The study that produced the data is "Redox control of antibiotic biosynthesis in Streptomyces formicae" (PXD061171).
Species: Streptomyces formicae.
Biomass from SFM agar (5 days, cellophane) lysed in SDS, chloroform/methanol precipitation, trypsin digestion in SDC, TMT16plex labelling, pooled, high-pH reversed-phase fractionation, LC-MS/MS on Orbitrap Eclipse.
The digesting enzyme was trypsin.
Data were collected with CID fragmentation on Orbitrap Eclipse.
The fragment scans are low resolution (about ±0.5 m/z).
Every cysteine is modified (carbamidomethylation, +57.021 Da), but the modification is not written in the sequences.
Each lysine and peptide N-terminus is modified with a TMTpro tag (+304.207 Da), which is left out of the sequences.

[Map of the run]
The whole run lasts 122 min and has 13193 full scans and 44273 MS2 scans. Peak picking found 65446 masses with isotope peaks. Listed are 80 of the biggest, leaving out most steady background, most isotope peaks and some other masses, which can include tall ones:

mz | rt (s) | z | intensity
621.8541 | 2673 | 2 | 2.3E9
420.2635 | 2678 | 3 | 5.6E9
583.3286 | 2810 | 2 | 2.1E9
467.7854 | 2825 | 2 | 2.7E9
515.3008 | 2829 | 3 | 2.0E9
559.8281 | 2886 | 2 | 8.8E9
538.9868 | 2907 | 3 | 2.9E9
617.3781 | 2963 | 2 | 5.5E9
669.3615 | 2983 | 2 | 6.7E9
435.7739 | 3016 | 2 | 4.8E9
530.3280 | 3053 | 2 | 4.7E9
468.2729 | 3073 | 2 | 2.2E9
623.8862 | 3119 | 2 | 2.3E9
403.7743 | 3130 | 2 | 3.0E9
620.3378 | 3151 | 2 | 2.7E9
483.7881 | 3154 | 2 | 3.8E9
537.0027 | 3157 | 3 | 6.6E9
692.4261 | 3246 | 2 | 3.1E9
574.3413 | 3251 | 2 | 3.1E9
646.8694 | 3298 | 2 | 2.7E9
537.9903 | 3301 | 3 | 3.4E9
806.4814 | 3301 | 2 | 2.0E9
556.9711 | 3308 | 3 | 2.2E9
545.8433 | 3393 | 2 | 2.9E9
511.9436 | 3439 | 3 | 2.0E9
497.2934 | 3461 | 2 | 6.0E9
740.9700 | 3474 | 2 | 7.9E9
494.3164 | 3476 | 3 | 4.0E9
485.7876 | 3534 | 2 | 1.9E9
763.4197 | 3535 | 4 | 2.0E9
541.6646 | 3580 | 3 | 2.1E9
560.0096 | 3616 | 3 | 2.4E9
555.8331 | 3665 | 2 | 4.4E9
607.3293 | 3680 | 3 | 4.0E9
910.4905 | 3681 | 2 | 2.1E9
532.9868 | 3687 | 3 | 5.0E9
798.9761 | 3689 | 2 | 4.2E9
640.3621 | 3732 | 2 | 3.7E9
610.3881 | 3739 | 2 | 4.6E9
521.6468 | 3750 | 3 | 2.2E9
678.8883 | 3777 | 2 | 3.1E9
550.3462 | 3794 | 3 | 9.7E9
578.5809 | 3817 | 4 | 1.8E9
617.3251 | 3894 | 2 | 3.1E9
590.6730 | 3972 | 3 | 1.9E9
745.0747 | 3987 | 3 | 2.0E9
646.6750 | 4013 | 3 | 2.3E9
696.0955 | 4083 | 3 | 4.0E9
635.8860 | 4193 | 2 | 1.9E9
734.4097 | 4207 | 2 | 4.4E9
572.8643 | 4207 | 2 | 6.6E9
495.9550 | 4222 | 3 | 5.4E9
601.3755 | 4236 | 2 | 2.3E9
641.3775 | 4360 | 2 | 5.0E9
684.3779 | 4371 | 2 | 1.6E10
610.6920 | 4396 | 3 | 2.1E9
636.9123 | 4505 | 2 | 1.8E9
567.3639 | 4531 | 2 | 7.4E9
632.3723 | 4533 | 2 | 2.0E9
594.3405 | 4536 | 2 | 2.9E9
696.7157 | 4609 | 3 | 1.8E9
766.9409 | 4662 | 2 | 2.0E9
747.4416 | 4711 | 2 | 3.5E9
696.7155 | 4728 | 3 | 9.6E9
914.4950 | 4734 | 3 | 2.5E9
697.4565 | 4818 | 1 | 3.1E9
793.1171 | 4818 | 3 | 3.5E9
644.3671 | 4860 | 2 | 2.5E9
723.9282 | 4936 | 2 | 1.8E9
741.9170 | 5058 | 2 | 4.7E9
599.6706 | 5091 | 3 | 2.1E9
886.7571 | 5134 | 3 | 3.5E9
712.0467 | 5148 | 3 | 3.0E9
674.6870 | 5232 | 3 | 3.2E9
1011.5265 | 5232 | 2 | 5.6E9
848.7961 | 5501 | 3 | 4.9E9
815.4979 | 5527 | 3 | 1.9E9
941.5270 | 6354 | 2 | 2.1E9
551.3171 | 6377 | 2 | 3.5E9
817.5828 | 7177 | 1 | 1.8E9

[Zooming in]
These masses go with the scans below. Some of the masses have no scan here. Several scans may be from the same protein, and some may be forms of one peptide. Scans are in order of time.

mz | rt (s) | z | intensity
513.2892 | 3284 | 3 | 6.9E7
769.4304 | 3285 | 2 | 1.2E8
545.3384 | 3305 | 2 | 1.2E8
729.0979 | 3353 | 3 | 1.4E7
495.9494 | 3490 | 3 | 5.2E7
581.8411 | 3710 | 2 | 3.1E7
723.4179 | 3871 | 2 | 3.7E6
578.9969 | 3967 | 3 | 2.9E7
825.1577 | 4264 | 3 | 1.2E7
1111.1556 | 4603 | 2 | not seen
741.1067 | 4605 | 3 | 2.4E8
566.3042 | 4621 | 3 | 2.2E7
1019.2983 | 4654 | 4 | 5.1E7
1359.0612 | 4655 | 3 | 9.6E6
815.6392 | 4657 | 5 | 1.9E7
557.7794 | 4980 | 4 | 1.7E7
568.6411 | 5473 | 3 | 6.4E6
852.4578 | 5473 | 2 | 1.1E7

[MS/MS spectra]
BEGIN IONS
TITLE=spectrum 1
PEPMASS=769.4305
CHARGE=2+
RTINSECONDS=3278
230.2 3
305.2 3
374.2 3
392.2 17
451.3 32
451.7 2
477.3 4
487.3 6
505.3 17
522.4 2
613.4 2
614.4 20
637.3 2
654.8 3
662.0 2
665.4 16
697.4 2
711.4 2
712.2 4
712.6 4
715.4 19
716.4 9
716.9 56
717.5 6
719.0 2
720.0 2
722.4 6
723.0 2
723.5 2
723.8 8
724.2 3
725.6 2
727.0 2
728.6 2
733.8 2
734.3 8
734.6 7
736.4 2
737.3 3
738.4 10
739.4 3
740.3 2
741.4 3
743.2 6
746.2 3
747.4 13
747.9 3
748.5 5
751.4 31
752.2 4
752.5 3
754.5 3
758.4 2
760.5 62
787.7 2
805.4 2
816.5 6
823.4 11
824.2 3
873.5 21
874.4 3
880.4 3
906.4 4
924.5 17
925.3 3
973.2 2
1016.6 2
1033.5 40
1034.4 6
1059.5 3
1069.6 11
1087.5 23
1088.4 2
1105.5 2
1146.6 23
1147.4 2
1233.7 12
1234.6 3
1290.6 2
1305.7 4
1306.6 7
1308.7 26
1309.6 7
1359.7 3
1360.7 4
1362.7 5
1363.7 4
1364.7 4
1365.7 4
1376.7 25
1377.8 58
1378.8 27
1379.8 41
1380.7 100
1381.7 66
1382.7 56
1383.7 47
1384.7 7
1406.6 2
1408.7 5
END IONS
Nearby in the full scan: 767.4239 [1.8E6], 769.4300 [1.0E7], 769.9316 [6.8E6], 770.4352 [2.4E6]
Fragment ions: 760.5 [precursor-H2O++], 1033.5 [y6+], 451.3 [y1+], 1146.6 [y7+], 1087.5 [b7+], 873.5 [y5+], 614.4 [y2+], 715.4 [y3+], 392.2 [b1+], 924.5 [b6+], 505.3 [b2+], 665.4 [b3+], 823.4 [b5+], 1069.6 [b7-H2O+], 716.4 [y3+ M+1], 722.4 [b4+], 1034.4 [y6+ M+1], 487.3 [b2-H2O+], 816.5 [y4+], 906.4 [b6-H2O+], 477.3 [a2+], 1059.5 [a7+], 874.4 [y5+ M+1], 1147.4 [y7+ M+1], 1016.6 [y6-NH3+], 1088.4 [b7+ M+1], 637.3 [a3+], 805.4 [b5-H2O+], 697.4 [y3-H2O+]
Candidate: SICGTTYK
Estimated probability: 99%
From: Pyruvate kinase (KY5_5549c, A0A291QGB3)

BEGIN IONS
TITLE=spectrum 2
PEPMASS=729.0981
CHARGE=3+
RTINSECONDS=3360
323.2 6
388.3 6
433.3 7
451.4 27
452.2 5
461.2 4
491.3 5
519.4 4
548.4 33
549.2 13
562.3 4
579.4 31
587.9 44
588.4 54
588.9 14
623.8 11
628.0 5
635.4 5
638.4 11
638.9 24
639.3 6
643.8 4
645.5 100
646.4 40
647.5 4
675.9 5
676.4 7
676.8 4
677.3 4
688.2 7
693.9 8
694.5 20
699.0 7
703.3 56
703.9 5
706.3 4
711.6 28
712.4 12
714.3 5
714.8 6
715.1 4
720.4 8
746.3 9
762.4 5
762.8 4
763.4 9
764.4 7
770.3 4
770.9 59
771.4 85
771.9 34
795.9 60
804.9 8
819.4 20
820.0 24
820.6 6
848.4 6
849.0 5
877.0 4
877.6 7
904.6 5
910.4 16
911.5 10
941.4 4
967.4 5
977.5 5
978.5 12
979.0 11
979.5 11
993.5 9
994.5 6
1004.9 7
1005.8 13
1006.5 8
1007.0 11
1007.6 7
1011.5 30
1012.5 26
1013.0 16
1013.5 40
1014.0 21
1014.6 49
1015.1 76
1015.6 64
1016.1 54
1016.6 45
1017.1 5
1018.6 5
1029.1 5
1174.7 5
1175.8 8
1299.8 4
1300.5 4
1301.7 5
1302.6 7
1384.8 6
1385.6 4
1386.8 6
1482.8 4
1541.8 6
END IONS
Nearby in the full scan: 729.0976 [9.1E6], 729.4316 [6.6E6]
Fragment ions: 645.5 [y3+], 771.4 [b8++], 588.4 [y5++], 646.4 [y3+ M+1], 548.4 [y2+], 1011.5 [b6+], 451.4 [y1+], 638.9 [y6++], 819.4 [y9++ or b9++], 910.4 [b5+], 549.2 [y2+ M+1], 911.5 [b5+ M+1], 746.3 [b4-NH3+], 993.5 [b6-H2O+], 763.4 [b4+], 433.3 [b1+], 323.2 [y3++], 635.4 [b3+], 1174.7 [y5+], 452.2 [y1+ M+1], 877.0 [y10++]
Candidate: QDSQFTPKPPK
Estimated probability: 99%
From: DNA polymerase III epsilon subunit (KY5_2824, A0A291Q889)

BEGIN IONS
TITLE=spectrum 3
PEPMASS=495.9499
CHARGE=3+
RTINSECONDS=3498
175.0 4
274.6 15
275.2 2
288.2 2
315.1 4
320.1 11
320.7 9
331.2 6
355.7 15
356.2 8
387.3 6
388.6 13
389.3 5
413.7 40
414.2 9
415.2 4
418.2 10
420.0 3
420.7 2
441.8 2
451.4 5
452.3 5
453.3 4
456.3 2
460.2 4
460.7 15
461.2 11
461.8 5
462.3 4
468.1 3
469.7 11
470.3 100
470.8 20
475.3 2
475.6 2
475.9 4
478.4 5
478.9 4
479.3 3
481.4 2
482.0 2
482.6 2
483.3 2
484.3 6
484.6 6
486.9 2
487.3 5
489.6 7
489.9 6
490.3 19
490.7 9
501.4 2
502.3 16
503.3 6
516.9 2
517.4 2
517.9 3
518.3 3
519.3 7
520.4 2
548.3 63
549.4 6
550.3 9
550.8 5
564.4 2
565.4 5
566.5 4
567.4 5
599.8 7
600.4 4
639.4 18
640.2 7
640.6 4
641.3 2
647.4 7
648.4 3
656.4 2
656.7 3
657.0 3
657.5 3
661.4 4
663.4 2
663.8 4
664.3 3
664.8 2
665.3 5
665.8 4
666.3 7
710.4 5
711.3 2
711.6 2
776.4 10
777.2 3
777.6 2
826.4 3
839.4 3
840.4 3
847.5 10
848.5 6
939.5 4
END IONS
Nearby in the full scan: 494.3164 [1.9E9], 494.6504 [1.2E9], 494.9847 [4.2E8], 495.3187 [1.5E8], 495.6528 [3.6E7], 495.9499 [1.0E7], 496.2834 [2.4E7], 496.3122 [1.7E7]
Fragment ions: 490.3 [precursor-H2O+++], 639.4 [y5+], 502.3 [y4+], 355.7 [y6++], 320.1 [y5++], 847.5 [b5+], 776.4 [b4+], 418.2 [b1+], 550.3 [b7++], 519.3 [b2+], 647.4 [b3+], 640.2 [y5+ M+1], 503.3 [y4+ M+1], 848.5 [b5+ M+1], 387.3 [y3+], 710.4 [y6+], 175.0 [y1+], 839.4 [y7+], 648.4 [b3+ M+1], 777.2 [b4+ M+1], 288.2 [y2+], 711.3 [y6+ M+1], 520.4 [b2+ M+1]
Candidate: LTQEAHDVLR
Estimated probability: 99%
From: Diaminobutyrate-pyruvate transaminase & L-2,4-diaminobutyrate decarboxylase (KY5_6408c, A0A291QIU2)

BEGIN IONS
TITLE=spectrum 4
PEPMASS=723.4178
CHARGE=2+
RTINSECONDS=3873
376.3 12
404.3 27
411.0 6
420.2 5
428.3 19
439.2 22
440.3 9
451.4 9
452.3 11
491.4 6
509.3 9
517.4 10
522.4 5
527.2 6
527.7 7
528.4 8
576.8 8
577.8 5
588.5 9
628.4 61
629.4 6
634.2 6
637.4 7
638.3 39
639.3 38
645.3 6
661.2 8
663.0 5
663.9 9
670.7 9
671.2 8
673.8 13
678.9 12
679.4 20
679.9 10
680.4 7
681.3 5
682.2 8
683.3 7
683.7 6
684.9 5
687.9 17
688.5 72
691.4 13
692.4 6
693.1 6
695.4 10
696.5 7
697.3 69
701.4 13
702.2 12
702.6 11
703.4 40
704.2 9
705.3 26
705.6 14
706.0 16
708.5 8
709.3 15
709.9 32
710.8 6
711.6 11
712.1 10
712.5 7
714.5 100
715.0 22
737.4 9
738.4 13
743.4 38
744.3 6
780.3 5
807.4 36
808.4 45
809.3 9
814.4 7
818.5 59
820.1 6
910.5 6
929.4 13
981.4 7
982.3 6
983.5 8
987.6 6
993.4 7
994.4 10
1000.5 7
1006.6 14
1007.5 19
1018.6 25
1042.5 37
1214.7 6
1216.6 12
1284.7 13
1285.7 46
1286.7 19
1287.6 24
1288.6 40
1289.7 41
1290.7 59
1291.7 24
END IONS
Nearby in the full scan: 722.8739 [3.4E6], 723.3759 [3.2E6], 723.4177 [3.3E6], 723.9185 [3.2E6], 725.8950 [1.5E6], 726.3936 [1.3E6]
Fragment ions: 714.5 [precursor-H2O++], 628.4 [y6+], 818.5 [b5+], 703.4 [b4+], 743.4 [y7+], 1042.5 [y10+], 404.3 [b1+], 1018.6 [b7+], 428.3 [y4+], 929.4 [y9+], 376.3 [a1+], 517.4 [b2+], 588.5 [b3+], 1214.7 [b9+], 744.3 [y7+ M+1], 629.4 [y6+ M+1]
Candidate: VLADDTVPVGR
Estimated probability: 99%
From: Molybdenum ABC transporter, periplasmic molybdenum-binding protein ModA (KY5_2512c, A0A291Q6W7)

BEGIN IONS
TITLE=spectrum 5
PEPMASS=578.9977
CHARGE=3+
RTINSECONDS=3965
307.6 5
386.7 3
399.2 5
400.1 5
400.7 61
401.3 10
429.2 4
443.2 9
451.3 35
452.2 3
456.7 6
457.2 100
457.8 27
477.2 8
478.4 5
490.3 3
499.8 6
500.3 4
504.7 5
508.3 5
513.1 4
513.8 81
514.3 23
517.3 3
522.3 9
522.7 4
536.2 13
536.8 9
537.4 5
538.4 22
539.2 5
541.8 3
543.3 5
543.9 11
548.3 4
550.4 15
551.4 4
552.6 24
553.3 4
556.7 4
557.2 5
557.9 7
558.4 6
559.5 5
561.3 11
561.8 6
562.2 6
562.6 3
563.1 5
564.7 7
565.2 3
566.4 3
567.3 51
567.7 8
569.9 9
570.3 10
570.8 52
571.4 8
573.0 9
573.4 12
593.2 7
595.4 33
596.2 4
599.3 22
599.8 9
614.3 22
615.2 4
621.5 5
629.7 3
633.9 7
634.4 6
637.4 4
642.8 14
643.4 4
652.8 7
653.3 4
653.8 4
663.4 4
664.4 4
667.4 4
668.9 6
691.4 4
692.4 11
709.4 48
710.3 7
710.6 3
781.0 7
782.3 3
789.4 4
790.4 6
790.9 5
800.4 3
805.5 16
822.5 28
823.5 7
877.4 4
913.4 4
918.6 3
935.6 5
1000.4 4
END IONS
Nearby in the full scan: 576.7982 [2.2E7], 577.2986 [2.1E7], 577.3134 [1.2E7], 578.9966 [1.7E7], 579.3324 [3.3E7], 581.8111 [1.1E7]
Fragment ions: 457.2 [b5++], 513.8 [b6++], 400.7 [b4++], 570.8 [b7++], 709.4 [y4+], 451.3 [y1+], 595.4 [y3+], 822.5 [y5+], 599.3 [b8++], 614.3 [b3+], 538.4 [y2+], 805.5 [y5-NH3+], 642.8 [b9++], 573.4 [precursor-H2O+++], 561.3 [y7++], 692.4 [y4-NH3+], 477.2 [b2+], 823.5 [y5+ M+1], 710.3 [y4+ M+1], 539.2 [y2+ M+1], 935.6 [y6+], 596.2 [y3+ M+1], 615.2 [b3+ M+1], 691.4 [y4-H2O+], 913.4 [b5+], 452.2 [y1+ M+1], 800.4 [b4+]
Candidate: GDHWLLNGSK
Estimated probability: 99%
From: Acyl-[acyl-carrier-protein] dehydrogenase MbtN (J4032_14445, A0ABY3WY62)

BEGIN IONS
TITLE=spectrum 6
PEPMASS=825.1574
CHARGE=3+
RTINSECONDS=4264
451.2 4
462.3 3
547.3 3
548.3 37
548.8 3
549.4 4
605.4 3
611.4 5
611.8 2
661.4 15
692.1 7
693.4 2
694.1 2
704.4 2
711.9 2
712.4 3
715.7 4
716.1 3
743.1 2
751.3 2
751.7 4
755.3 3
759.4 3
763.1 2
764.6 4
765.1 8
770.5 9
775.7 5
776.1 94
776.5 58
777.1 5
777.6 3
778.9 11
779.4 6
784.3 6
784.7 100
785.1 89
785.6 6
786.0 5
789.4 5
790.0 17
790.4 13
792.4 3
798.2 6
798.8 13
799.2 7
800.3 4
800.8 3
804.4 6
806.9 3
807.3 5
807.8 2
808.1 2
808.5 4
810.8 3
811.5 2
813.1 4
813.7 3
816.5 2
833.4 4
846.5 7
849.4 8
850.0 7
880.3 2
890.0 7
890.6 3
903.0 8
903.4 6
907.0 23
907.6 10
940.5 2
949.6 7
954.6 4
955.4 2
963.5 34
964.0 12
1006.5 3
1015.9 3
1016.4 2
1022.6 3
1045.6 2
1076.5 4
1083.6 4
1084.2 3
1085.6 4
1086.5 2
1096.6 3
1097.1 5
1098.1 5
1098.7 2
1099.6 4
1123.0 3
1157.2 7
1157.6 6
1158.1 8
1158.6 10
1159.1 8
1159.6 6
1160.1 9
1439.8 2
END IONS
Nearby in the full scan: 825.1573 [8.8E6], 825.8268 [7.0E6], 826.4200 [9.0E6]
Fragment ions: none made
Candidate: not identified

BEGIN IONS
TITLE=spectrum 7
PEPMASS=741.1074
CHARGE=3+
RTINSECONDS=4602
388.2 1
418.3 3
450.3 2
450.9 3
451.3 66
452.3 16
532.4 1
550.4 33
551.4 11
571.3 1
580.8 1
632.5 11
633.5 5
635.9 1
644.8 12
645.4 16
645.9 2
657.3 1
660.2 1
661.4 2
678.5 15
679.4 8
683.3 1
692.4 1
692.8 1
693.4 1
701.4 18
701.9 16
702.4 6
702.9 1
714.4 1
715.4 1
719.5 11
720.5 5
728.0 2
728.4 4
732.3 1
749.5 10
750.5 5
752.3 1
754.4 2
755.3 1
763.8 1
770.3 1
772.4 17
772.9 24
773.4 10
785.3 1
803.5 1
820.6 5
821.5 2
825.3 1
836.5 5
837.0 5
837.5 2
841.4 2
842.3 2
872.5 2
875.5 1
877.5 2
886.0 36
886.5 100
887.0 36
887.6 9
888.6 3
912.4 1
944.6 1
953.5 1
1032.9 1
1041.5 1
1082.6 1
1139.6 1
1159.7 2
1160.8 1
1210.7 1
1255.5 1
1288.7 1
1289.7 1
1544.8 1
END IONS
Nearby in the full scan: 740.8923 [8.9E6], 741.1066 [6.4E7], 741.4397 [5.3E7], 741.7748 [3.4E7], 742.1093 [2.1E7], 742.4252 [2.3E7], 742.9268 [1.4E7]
Fragment ions: 886.5 [b15++], 451.3 [y1+], 550.4 [y2+], 701.4 [b11++ or b4-H2O+], 772.4 [b13++], 452.3 [y1+ M+1], 678.5 [y3+], 644.8 [b10++], 632.5 [b3+], 719.5 [b4+], 551.4 [y2+ M+1], 749.5 [y4+], 679.4 [y3+ M+1], 633.5 [b3+ M+1], 750.5 [y4+ M+1], 820.6 [y5+], 836.5 [b14++], 720.5 [b4+ M+1], 418.3 [b1+], 821.5 [y5+ M+1]
Candidate: LTISPAGSQELAAQVK
Estimated probability: 99%
From: Molybdenum ABC transporter, periplasmic molybdenum-binding protein ModA (KY5_2512c, A0A291Q6W7)

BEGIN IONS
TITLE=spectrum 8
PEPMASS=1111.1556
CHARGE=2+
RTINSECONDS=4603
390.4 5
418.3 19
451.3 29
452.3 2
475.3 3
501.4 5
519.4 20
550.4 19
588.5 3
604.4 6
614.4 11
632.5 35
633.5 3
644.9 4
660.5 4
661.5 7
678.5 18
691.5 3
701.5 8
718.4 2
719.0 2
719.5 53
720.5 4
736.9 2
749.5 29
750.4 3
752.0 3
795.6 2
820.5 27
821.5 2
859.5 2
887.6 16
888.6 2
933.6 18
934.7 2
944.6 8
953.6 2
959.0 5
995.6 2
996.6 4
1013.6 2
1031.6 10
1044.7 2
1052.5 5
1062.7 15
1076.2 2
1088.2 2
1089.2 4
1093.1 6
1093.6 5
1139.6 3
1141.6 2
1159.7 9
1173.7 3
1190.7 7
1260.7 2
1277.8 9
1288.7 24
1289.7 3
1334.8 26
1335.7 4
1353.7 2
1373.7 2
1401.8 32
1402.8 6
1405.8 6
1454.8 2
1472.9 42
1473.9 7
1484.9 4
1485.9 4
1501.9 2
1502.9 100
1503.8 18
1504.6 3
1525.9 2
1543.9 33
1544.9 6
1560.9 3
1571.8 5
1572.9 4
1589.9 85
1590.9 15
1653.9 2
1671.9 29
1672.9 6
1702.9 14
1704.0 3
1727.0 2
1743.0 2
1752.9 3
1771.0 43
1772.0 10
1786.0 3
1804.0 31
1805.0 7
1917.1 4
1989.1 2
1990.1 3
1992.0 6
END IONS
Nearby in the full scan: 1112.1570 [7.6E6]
The same neutral mass as scan 7, in a different charge state and at about the same time. Recurring here: scan 7's b1+, b3+, b4+, y1+, y2+, y3+, y4+ and y5+.
Fragment ions: 1502.9 [y12+], 1589.9 [y13+], 719.5 [b4+], 1771.0 [b15+], 1472.9 [b12+], 632.5 [b3+], 1543.9 [b13+], 1401.8 [b11+], 1804.0 [y15+], 1671.9 [b14+], 749.5 [y4+], 451.3 [y1+], 820.5 [y5+], 1334.8 [y10+], 1288.7 [b10+], 519.4 [b2+], 550.4 [y2+], 418.3 [b1+], 1503.8 [y12+ M+1], 678.5 [y3+], 933.6 [y6+], 887.6 [b6+], 1590.9 [y13+ M+1], 1062.7 [y7+], 1702.9 [y14+], 614.4 [b3-H2O+], 1031.6 [b8+], 1772.0 [b15+ M+1], 1277.8 [y9+], 1159.7 [b9+], 944.6 [b7+], 701.5 [b4-H2O+], 1190.7 [y8+], 1473.9 [b12+ M+1], 1805.0 [y15+ M+1], 661.5 [y3-NH3+], 1672.9 [b14+ M+1], 1544.9 [b13+ M+1], 604.4 [a3+], 1402.8 [b11+ M+1], 1405.8 [y11+], 501.4 [b2-H2O+], 1571.8 [y13-H2O+], 390.4 [a1+], 720.5 [b4+ M+1], 660.5 [y3-H2O+], 1484.9 [y12-H2O+], 1335.7 [y10+ M+1], 1289.7 [b10+ M+1], 1173.7 [y8-NH3+], 1752.9 [b15-H2O+], 691.5 [a4+], 633.5 [b3+ M+1], 1704.0 [y14+ M+1], 750.4 [y4+ M+1], 1786.0 [y15-H2O+], 752.0 [y12++], 1013.6 [b8-H2O+], 1141.6 [b9-H2O+], 1454.8 [b12-H2O+], 1044.7 [y7-H2O+], 888.6 [b6+ M+1], 821.5 [y5+ M+1], 1525.9 [b13-H2O+], 1653.9 [b14-H2O+], 934.7 [y6+ M+1], 452.3 [y1+ M+1]
Candidate: LTISPAGSQELAAQVK
Estimated probability: 99%
From: Molybdenum ABC transporter, periplasmic molybdenum-binding protein ModA (KY5_2512c, A0A291Q6W7)

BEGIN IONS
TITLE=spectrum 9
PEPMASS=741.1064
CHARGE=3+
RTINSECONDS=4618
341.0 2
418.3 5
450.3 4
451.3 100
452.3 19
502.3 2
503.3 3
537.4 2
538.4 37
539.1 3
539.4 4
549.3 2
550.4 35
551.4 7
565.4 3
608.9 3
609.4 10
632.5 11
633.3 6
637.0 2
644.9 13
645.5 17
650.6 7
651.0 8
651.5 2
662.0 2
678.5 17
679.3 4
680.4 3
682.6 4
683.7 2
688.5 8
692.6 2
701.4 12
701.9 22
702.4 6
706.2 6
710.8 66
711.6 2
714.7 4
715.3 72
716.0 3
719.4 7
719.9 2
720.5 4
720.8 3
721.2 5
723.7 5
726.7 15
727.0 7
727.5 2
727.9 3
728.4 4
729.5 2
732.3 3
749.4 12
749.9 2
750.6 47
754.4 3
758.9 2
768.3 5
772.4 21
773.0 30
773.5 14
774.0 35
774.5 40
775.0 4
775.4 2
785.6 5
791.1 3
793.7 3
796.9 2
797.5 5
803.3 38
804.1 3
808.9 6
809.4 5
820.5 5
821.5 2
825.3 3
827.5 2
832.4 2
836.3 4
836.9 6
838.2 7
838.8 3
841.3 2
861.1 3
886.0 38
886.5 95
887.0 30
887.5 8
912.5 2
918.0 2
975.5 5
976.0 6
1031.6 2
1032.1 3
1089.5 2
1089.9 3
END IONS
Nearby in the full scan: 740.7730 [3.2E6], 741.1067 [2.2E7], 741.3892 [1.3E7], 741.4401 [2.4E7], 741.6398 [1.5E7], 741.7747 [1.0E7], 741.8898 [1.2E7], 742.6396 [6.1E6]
Same neutral mass as scan 8, in a different charge state and at about the same time. The peaks in common include that scan's b1+, b3+, b8+, y1+, y2+, y3+, y4+ and y5+.
Fragment ions: 451.3 [y1+], 886.0 [b15++], 550.4 [y2+], 701.9 [b11++], 772.4 [b13++], 452.3 [y1+ M+1], 678.5 [y3+], 644.9 [b10++], 749.4 [y4+], 632.5 [b3+], 551.4 [y2+ M+1], 633.3 [b3+ M+1], 418.3 [b1+], 820.5 [y5+], 679.3 [y3+ M+1], 821.5 [y5+ M+1], 1031.6 [b8+]
Candidate: LTISPAGSQELAAQVK
Estimated probability: 99%
From: Molybdenum ABC transporter, periplasmic molybdenum-binding protein ModA (KY5_2512c, A0A291Q6W7)

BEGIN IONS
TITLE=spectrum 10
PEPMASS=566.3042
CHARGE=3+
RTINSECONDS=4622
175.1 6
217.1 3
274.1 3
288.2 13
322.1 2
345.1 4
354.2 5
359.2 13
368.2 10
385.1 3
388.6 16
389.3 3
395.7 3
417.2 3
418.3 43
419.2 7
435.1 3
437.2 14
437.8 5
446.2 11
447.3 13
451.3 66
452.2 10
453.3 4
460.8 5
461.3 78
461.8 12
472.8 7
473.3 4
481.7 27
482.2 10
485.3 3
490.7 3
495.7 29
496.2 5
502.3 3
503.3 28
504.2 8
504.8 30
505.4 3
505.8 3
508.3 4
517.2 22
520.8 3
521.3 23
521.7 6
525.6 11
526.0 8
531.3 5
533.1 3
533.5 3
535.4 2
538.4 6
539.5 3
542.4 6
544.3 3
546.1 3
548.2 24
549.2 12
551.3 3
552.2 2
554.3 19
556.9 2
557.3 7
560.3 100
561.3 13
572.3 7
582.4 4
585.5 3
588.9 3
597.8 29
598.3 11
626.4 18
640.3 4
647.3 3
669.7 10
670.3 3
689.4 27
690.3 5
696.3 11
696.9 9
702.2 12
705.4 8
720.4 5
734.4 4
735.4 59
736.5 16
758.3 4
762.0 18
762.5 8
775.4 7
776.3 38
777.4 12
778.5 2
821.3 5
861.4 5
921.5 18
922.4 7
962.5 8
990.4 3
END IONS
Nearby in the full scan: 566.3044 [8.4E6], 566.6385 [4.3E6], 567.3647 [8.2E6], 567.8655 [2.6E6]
Fragment ions: 560.3 [y6+], 461.3 [b5++], 735.4 [b4+], 418.3 [b1+], 776.3 [y8+], 504.8 [b6++], 597.8 [b8++], 495.7 [b6-H2O++], 503.3 [y5+], 481.7 [y9++], 689.4 [y7+], 554.3 [b3-H2O+ or y10-H2O++], 921.5 [b5+], 626.4 [b9++], 762.0 [b12++], 736.5 [b4+ M+1], 388.6 [y8++], 561.3 [y6+ M+1], 288.2 [y2+], 359.2 [y3+], 777.4 [y8+ M+1], 696.3 [b11-H2O++], 446.2 [y4+], 669.7 [b10++], 504.2 [y5+ M+1], 962.5 [y9+], 705.4 [b11++], 922.4 [b5+ M+1], 419.2 [b1+ M+1], 572.3 [b3+], 175.1 [y1+], 690.3 [y7+ M+1], 640.3 [y12++], 485.3 [y5-H2O+], 544.3 [a3+]
Candidate: LPGYWSEGGSALR
Estimated probability: 99%
From: Diaminobutyrate-pyruvate transaminase & L-2,4-diaminobutyrate decarboxylase (KY5_6408c, A0A291QIU2)

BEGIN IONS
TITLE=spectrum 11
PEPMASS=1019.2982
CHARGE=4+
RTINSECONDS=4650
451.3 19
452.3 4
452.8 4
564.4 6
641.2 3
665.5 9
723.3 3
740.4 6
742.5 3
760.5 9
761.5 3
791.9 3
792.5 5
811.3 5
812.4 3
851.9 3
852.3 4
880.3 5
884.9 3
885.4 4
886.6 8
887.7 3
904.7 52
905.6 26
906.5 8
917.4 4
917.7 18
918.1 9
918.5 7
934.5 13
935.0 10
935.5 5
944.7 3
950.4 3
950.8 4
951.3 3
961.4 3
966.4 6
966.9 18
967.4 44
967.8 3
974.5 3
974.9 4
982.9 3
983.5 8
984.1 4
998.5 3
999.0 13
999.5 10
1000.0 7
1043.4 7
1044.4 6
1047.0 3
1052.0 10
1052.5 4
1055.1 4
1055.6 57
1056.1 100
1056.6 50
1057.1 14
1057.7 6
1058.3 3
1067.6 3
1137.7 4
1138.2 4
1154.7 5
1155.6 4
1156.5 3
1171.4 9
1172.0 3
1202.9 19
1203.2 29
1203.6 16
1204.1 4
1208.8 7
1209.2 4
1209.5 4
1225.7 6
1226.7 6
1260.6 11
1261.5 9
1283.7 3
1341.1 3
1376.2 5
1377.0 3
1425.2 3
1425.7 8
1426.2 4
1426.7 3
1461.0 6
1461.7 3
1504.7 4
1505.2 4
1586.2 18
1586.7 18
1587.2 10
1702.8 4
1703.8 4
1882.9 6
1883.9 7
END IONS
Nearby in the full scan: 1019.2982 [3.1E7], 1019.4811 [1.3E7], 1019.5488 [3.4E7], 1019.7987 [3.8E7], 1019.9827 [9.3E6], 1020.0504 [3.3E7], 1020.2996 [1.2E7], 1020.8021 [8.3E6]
Fragment ions: 1056.1 [b15++], 904.7 [y6+], 905.6 [y6+ M+1], 451.3 [y1+], 1586.2 [b25++], 999.0 [b14++], 934.5 [y15++ or b13++], 665.5 [y3+], 1425.7 [b22++], 886.6 [y6-H2O+], 918.5 [b7-H2O+], 1225.7 [y9+], 1461.0 [b23++], 1154.7 [y8+], 452.3 [y1+ M+1], 1155.6 [y8+ M+1], 1067.6 [y7+], 887.7 [y6-H2O+ M+1]
Candidate: TDAATATDKVDAVEIPDDQNAVASYPAATLK
Estimated probability: 99%
From: Molybdenum ABC transporter, periplasmic molybdenum-binding protein ModA (KY5_2512c, A0A291Q6W7)

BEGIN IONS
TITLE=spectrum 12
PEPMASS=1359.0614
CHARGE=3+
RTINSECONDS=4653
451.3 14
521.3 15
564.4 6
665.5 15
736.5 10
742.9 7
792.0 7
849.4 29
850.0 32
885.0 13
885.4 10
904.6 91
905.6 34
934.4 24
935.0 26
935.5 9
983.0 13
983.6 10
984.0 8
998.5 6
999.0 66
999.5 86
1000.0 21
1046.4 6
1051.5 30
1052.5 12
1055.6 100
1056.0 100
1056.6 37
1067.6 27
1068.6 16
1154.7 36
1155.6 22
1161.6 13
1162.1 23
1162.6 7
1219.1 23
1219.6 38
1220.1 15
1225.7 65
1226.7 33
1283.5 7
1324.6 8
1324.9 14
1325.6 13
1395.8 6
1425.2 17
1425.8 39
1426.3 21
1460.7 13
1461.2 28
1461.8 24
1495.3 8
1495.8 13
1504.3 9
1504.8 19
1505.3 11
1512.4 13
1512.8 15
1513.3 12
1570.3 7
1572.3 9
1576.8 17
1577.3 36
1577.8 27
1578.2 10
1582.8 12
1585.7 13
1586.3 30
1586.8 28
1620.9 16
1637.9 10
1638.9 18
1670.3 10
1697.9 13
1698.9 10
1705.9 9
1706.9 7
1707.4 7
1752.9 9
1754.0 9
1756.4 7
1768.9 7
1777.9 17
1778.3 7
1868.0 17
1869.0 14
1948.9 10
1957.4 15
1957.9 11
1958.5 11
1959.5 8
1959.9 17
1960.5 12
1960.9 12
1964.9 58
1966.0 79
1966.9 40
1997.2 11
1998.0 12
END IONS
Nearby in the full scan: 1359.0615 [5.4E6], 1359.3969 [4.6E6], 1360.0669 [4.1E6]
Against scan 11, this peptide measures about 1.00 Da heavier. Shared peaks include that scan's b23++, b25++, y1+, y3+, y6+, y7+, y8+ and y9+.
Fragment ions: 1056.0 [b15++], 904.6 [y6+], 999.5 [b14++], 1966.0 [y16+], 1225.7 [y9+], 1966.9 [y16+ M+1], 1425.8 [b22++], 1219.6 [b18++], 1154.7 [y8+], 1577.3 [b25-H2O++], 905.6 [y6+ M+1], 1226.7 [y9+ M+1], 1586.3 [b25++], 1051.5 [b8+], 849.4 [b11++], 1461.2 [b23++], 1067.6 [y7+], 935.0 [y15++ or b13++], 1155.6 [y8+ M+1], 1504.8 [b24++], 1638.9 [y13+], 1777.9 [y29++], 1868.0 [b13+], 1620.9 [y25++ or y13-H2O+], 1068.6 [y7+ M+1], 1512.8 [y23++], 665.5 [y3+], 521.3 [b2+], 1324.9 [y10+], 451.3 [y1+], 1161.6 [b17++], 1495.8 [b24-H2O++], 1697.9 [b11+], 885.0 [b12++], 1052.5 [b8+ M+1], 1582.8 [b10+], 1698.9 [b11+ M+1], 736.5 [y4+], 983.6 [y16++], 1670.3 [b27++], 1705.9 [b28++], 792.0 [b10++], 1707.4 [y27++], 1768.9 [b12+], 742.9 [b9++], 1756.4 [b29++], 1283.5 [b19++], 1570.3 [y24++], 1395.8 [y11+]
Candidate: TDAATATDKVDAVEIPDDQN[Deamidated]AVASYPAATLK
Estimated probability: 55%
Alternative assignments: TDAATATDKVDAVEIPDDQ[Deamidated]NAVASYPAATLK [30%]
From: Molybdenum ABC transporter, periplasmic molybdenum-binding protein ModA (KY5_2512c, A0A291Q6W7)

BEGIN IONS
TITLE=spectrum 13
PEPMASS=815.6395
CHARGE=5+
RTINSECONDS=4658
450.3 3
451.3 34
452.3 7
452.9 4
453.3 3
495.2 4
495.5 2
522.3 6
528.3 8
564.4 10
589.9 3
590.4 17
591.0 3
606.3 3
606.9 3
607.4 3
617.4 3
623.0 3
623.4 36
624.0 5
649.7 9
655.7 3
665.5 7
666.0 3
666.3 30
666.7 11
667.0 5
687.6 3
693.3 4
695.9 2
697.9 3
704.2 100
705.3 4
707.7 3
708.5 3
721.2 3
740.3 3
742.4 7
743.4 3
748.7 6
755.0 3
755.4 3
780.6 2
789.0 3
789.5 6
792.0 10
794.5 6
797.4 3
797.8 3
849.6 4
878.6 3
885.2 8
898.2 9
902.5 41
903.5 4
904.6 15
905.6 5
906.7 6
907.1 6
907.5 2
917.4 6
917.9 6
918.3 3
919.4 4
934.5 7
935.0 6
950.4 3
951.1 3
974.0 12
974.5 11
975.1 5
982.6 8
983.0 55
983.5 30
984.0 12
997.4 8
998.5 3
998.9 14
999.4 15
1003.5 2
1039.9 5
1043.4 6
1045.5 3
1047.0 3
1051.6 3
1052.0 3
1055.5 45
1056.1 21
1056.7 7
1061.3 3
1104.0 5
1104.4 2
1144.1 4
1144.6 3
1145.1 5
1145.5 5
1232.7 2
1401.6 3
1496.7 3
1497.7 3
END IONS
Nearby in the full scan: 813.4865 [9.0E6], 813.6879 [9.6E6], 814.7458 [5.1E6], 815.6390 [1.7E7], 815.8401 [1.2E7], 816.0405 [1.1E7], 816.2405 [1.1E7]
The same neutral mass as scan 11, at another charge and at about the same time. Recurring here: scan 11's b14++, y1+, y3+ and y6+.
Fragment ions: 983.0 [y16++], 1055.5 [b15++], 451.3 [y1+], 904.6 [y6+], 999.4 [b14++], 974.0 [y16-H2O++], 792.0 [b10++], 564.4 [y2+], 665.5 [y3+], 452.3 [y1+ M+1], 905.6 [y6+ M+1], 1051.6 [b8+]
Candidate: TDAATATDKVDAVEIPDDQNAVASYPAATLK
Estimated probability: 99%
From: Molybdenum ABC transporter, periplasmic molybdenum-binding protein ModA (KY5_2512c, A0A291Q6W7)

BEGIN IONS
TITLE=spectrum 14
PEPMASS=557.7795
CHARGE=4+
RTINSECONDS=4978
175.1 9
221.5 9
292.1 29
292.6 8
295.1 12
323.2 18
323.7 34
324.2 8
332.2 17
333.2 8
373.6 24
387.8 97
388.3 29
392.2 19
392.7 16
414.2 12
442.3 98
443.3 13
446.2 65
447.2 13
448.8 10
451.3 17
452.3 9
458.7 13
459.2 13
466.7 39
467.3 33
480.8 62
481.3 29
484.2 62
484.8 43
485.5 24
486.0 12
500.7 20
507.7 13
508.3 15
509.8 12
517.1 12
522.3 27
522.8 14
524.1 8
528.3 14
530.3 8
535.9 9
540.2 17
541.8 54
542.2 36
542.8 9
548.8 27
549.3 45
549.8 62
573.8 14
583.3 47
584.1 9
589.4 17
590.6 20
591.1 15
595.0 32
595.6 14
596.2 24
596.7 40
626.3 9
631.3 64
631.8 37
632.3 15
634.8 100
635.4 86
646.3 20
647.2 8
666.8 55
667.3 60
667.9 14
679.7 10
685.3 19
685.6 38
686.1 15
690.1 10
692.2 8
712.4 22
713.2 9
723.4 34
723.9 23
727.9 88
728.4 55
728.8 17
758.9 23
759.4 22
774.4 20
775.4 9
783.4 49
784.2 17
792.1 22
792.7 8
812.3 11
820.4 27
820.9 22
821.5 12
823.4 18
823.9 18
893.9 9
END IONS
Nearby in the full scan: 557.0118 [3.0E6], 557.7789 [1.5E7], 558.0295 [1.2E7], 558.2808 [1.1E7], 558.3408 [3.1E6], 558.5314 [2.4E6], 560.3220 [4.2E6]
Fragment ions: 634.8 [y11++], 442.3 [b1+], 387.8 [b4++], 727.9 [y12++], 446.2 [y4+], 631.3 [b7++], 484.2 [y9++], 480.8 [b5++], 667.3 [b8++], 541.8 [y10++], 783.4 [y7+], 583.3 [y5+], 596.7 [y15+++], 685.6 [b15+++], 723.4 [b9++], 323.7 [b3++ or y9+++], 820.4 [y14++], 758.9 [b10++], 712.4 [y6+], 792.1 [y13++], 774.4 [b4+], 646.3 [b3+], 823.4 [b11++], 589.4 [b2+], 443.3 [b1+ M+1], 447.2 [y4+ M+1], 448.8 [y8++], 175.1 [y1+], 713.2 [y6+ M+1], 584.1 [y5+ M+1], 775.4 [b4+ M+1], 893.9 [y15++], 647.2 [b3+ M+1], 292.6 [y5++]
Candidate: HFGQWWDALAEHGVDR
Estimated probability: 99%
From: Xaa-Pro dipeptidyl-peptidase C-terminal domain-containing protein (KY5_7108, A0A291QKT7)

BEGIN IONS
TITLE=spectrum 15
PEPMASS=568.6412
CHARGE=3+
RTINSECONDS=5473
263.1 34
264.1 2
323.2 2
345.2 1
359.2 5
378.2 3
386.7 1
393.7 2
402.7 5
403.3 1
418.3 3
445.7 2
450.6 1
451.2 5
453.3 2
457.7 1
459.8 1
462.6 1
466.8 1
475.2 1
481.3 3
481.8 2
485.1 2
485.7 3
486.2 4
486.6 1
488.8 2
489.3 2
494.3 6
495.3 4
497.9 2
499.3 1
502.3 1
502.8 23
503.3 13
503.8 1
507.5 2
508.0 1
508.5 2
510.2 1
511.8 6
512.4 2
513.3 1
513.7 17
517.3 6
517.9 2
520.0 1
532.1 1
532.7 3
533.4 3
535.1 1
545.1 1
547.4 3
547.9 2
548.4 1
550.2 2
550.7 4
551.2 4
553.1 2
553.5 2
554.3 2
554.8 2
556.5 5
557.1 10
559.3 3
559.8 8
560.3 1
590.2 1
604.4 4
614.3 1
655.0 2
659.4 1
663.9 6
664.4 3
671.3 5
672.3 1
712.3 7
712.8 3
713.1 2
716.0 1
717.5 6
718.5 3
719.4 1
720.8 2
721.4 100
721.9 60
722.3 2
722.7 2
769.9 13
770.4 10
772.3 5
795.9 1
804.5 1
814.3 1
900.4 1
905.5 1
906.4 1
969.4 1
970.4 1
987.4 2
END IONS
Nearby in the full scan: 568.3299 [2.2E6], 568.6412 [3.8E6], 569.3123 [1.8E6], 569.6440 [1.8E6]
Fragment ions: 721.4 [b10++], 263.1 [y2+], 769.9 [b11++], 717.5 [b3+], 517.3 [b6++], 663.9 [b9++], 494.3 [y9++], 772.3 [y7+], 671.3 [y6+], 604.4 [b2+], 378.2 [y3+], 718.5 [b3+ M+1], 418.3 [b1+], 987.4 [y9+], 672.3 [y6+ M+1]
Candidate: IWLSQTGHVDPF
Estimated probability: 99%
From: Xaa-Pro dipeptidyl-peptidase C-terminal domain-containing protein (KY5_7108, A0A291QKT7)

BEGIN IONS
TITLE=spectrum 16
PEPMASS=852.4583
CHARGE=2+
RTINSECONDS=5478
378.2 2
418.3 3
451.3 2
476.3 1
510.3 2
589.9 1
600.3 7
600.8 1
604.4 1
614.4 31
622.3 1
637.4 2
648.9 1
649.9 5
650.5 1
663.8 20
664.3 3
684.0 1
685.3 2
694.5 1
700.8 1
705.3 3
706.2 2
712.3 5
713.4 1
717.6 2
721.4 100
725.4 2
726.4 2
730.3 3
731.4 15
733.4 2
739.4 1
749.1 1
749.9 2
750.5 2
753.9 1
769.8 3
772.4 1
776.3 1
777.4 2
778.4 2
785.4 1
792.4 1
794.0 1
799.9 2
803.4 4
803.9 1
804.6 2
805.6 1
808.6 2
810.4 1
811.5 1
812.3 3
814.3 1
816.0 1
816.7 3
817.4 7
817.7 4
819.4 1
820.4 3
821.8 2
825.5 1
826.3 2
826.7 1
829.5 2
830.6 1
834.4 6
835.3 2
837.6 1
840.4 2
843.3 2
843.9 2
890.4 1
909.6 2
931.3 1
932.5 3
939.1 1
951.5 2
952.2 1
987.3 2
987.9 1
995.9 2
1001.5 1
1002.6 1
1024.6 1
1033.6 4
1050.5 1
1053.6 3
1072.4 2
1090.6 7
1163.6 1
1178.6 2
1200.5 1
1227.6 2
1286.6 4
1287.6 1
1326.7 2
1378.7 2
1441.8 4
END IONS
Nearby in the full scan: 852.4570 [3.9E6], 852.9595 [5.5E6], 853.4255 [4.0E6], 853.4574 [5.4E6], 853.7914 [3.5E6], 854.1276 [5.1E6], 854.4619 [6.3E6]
The same neutral mass as scan 15, in a different charge state and at about the same time. Recurring here: that scan's b1+, b9++, b10++ and y9+.
Fragment ions: 721.4 [b10++], 614.4 [y5+], 663.8 [b9++], 1090.6 [b7+], 1286.6 [y11+], 1441.8 [b10+], 1033.6 [b6+], 932.5 [b5+], 418.3 [b1+], 987.3 [y9+], 1326.7 [b9+], 1287.6 [y11+ M+1]
Candidate: IWLSQTGHVDPF
Estimated probability: 99%
From: Xaa-Pro dipeptidyl-peptidase C-terminal domain-containing protein (KY5_7108, A0A291QKT7)

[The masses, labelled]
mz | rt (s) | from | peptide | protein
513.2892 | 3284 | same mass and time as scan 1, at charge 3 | SICGTTYK | Pyruvate kinase (A0A291QGB3)
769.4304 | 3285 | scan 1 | SICGTTYK | Pyruvate kinase (A0A291QGB3)
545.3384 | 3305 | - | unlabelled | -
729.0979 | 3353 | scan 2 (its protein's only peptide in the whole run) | QDSQFTPKPPK | DNA polymerase III epsilon subunit (A0A291Q889) (rests on one peptide)
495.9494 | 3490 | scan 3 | LTQEAHDVLR | Diaminobutyrate-pyruvate transaminase & L-2,4-diaminobutyrate decarboxylase (A0A291QIU2)
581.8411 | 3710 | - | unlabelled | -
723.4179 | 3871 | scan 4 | VLADDTVPVGR | Molybdenum ABC transporter, periplasmic molybdenum-binding protein ModA (A0A291Q6W7)
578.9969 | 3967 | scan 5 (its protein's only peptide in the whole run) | GDHWLLNGSK | Acyl-[acyl-carrier-protein] dehydrogenase MbtN (A0ABY3WY62) (rests on one peptide)
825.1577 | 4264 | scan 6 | unlabelled | -
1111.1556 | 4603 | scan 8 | LTISPAGSQELAAQVK | Molybdenum ABC transporter, periplasmic molybdenum-binding protein ModA (A0A291Q6W7)
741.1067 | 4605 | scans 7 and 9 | LTISPAGSQELAAQVK | Molybdenum ABC transporter, periplasmic molybdenum-binding protein ModA (A0A291Q6W7)
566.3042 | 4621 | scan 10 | LPGYWSEGGSALR | Diaminobutyrate-pyruvate transaminase & L-2,4-diaminobutyrate decarboxylase (A0A291QIU2)
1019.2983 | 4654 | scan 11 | TDAATATDKVDAVEIPDDQNAVASYPAATLK | Molybdenum ABC transporter, periplasmic molybdenum-binding protein ModA (A0A291Q6W7)
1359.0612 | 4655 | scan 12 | TDAATATDKVDAVEIPDDQN[Deamidated]AVASYPAATLK (uncertain) | Molybdenum ABC transporter, periplasmic molybdenum-binding protein ModA (A0A291Q6W7)
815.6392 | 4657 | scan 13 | TDAATATDKVDAVEIPDDQNAVASYPAATLK | Molybdenum ABC transporter, periplasmic molybdenum-binding protein ModA (A0A291Q6W7)
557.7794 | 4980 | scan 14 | HFGQWWDALAEHGVDR | Xaa-Pro dipeptidyl-peptidase C-terminal domain-containing protein (A0A291QKT7)
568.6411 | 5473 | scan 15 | IWLSQTGHVDPF | Xaa-Pro dipeptidyl-peptidase C-terminal domain-containing protein (A0A291QKT7)
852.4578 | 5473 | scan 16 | IWLSQTGHVDPF | Xaa-Pro dipeptidyl-peptidase C-terminal domain-containing protein (A0A291QKT7)

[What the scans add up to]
- Scans 3 and 10: 2 peptides of Diaminobutyrate-pyruvate transaminase & L-2,4-diaminobutyrate decarboxylase (KY5_6408c, A0A291QIU2). These scans cover residues 180-192 and 401-410 of its 508 residues.
- Scans 4, 7, 8, 9, 11, 12 and 13: 3 peptides of Molybdenum ABC transporter, periplasmic molybdenum-binding protein ModA (KY5_2512c, A0A291Q6W7). These scans cover residues 76-91, 151-161 and 203-233 of its 265 residues.
- Scans 14, 15 and 16: 2 peptides of Xaa-Pro dipeptidyl-peptidase C-terminal domain-containing protein (KY5_7108, A0A291QKT7). These scans cover residues 326-341 and 343-354 of its 667 residues.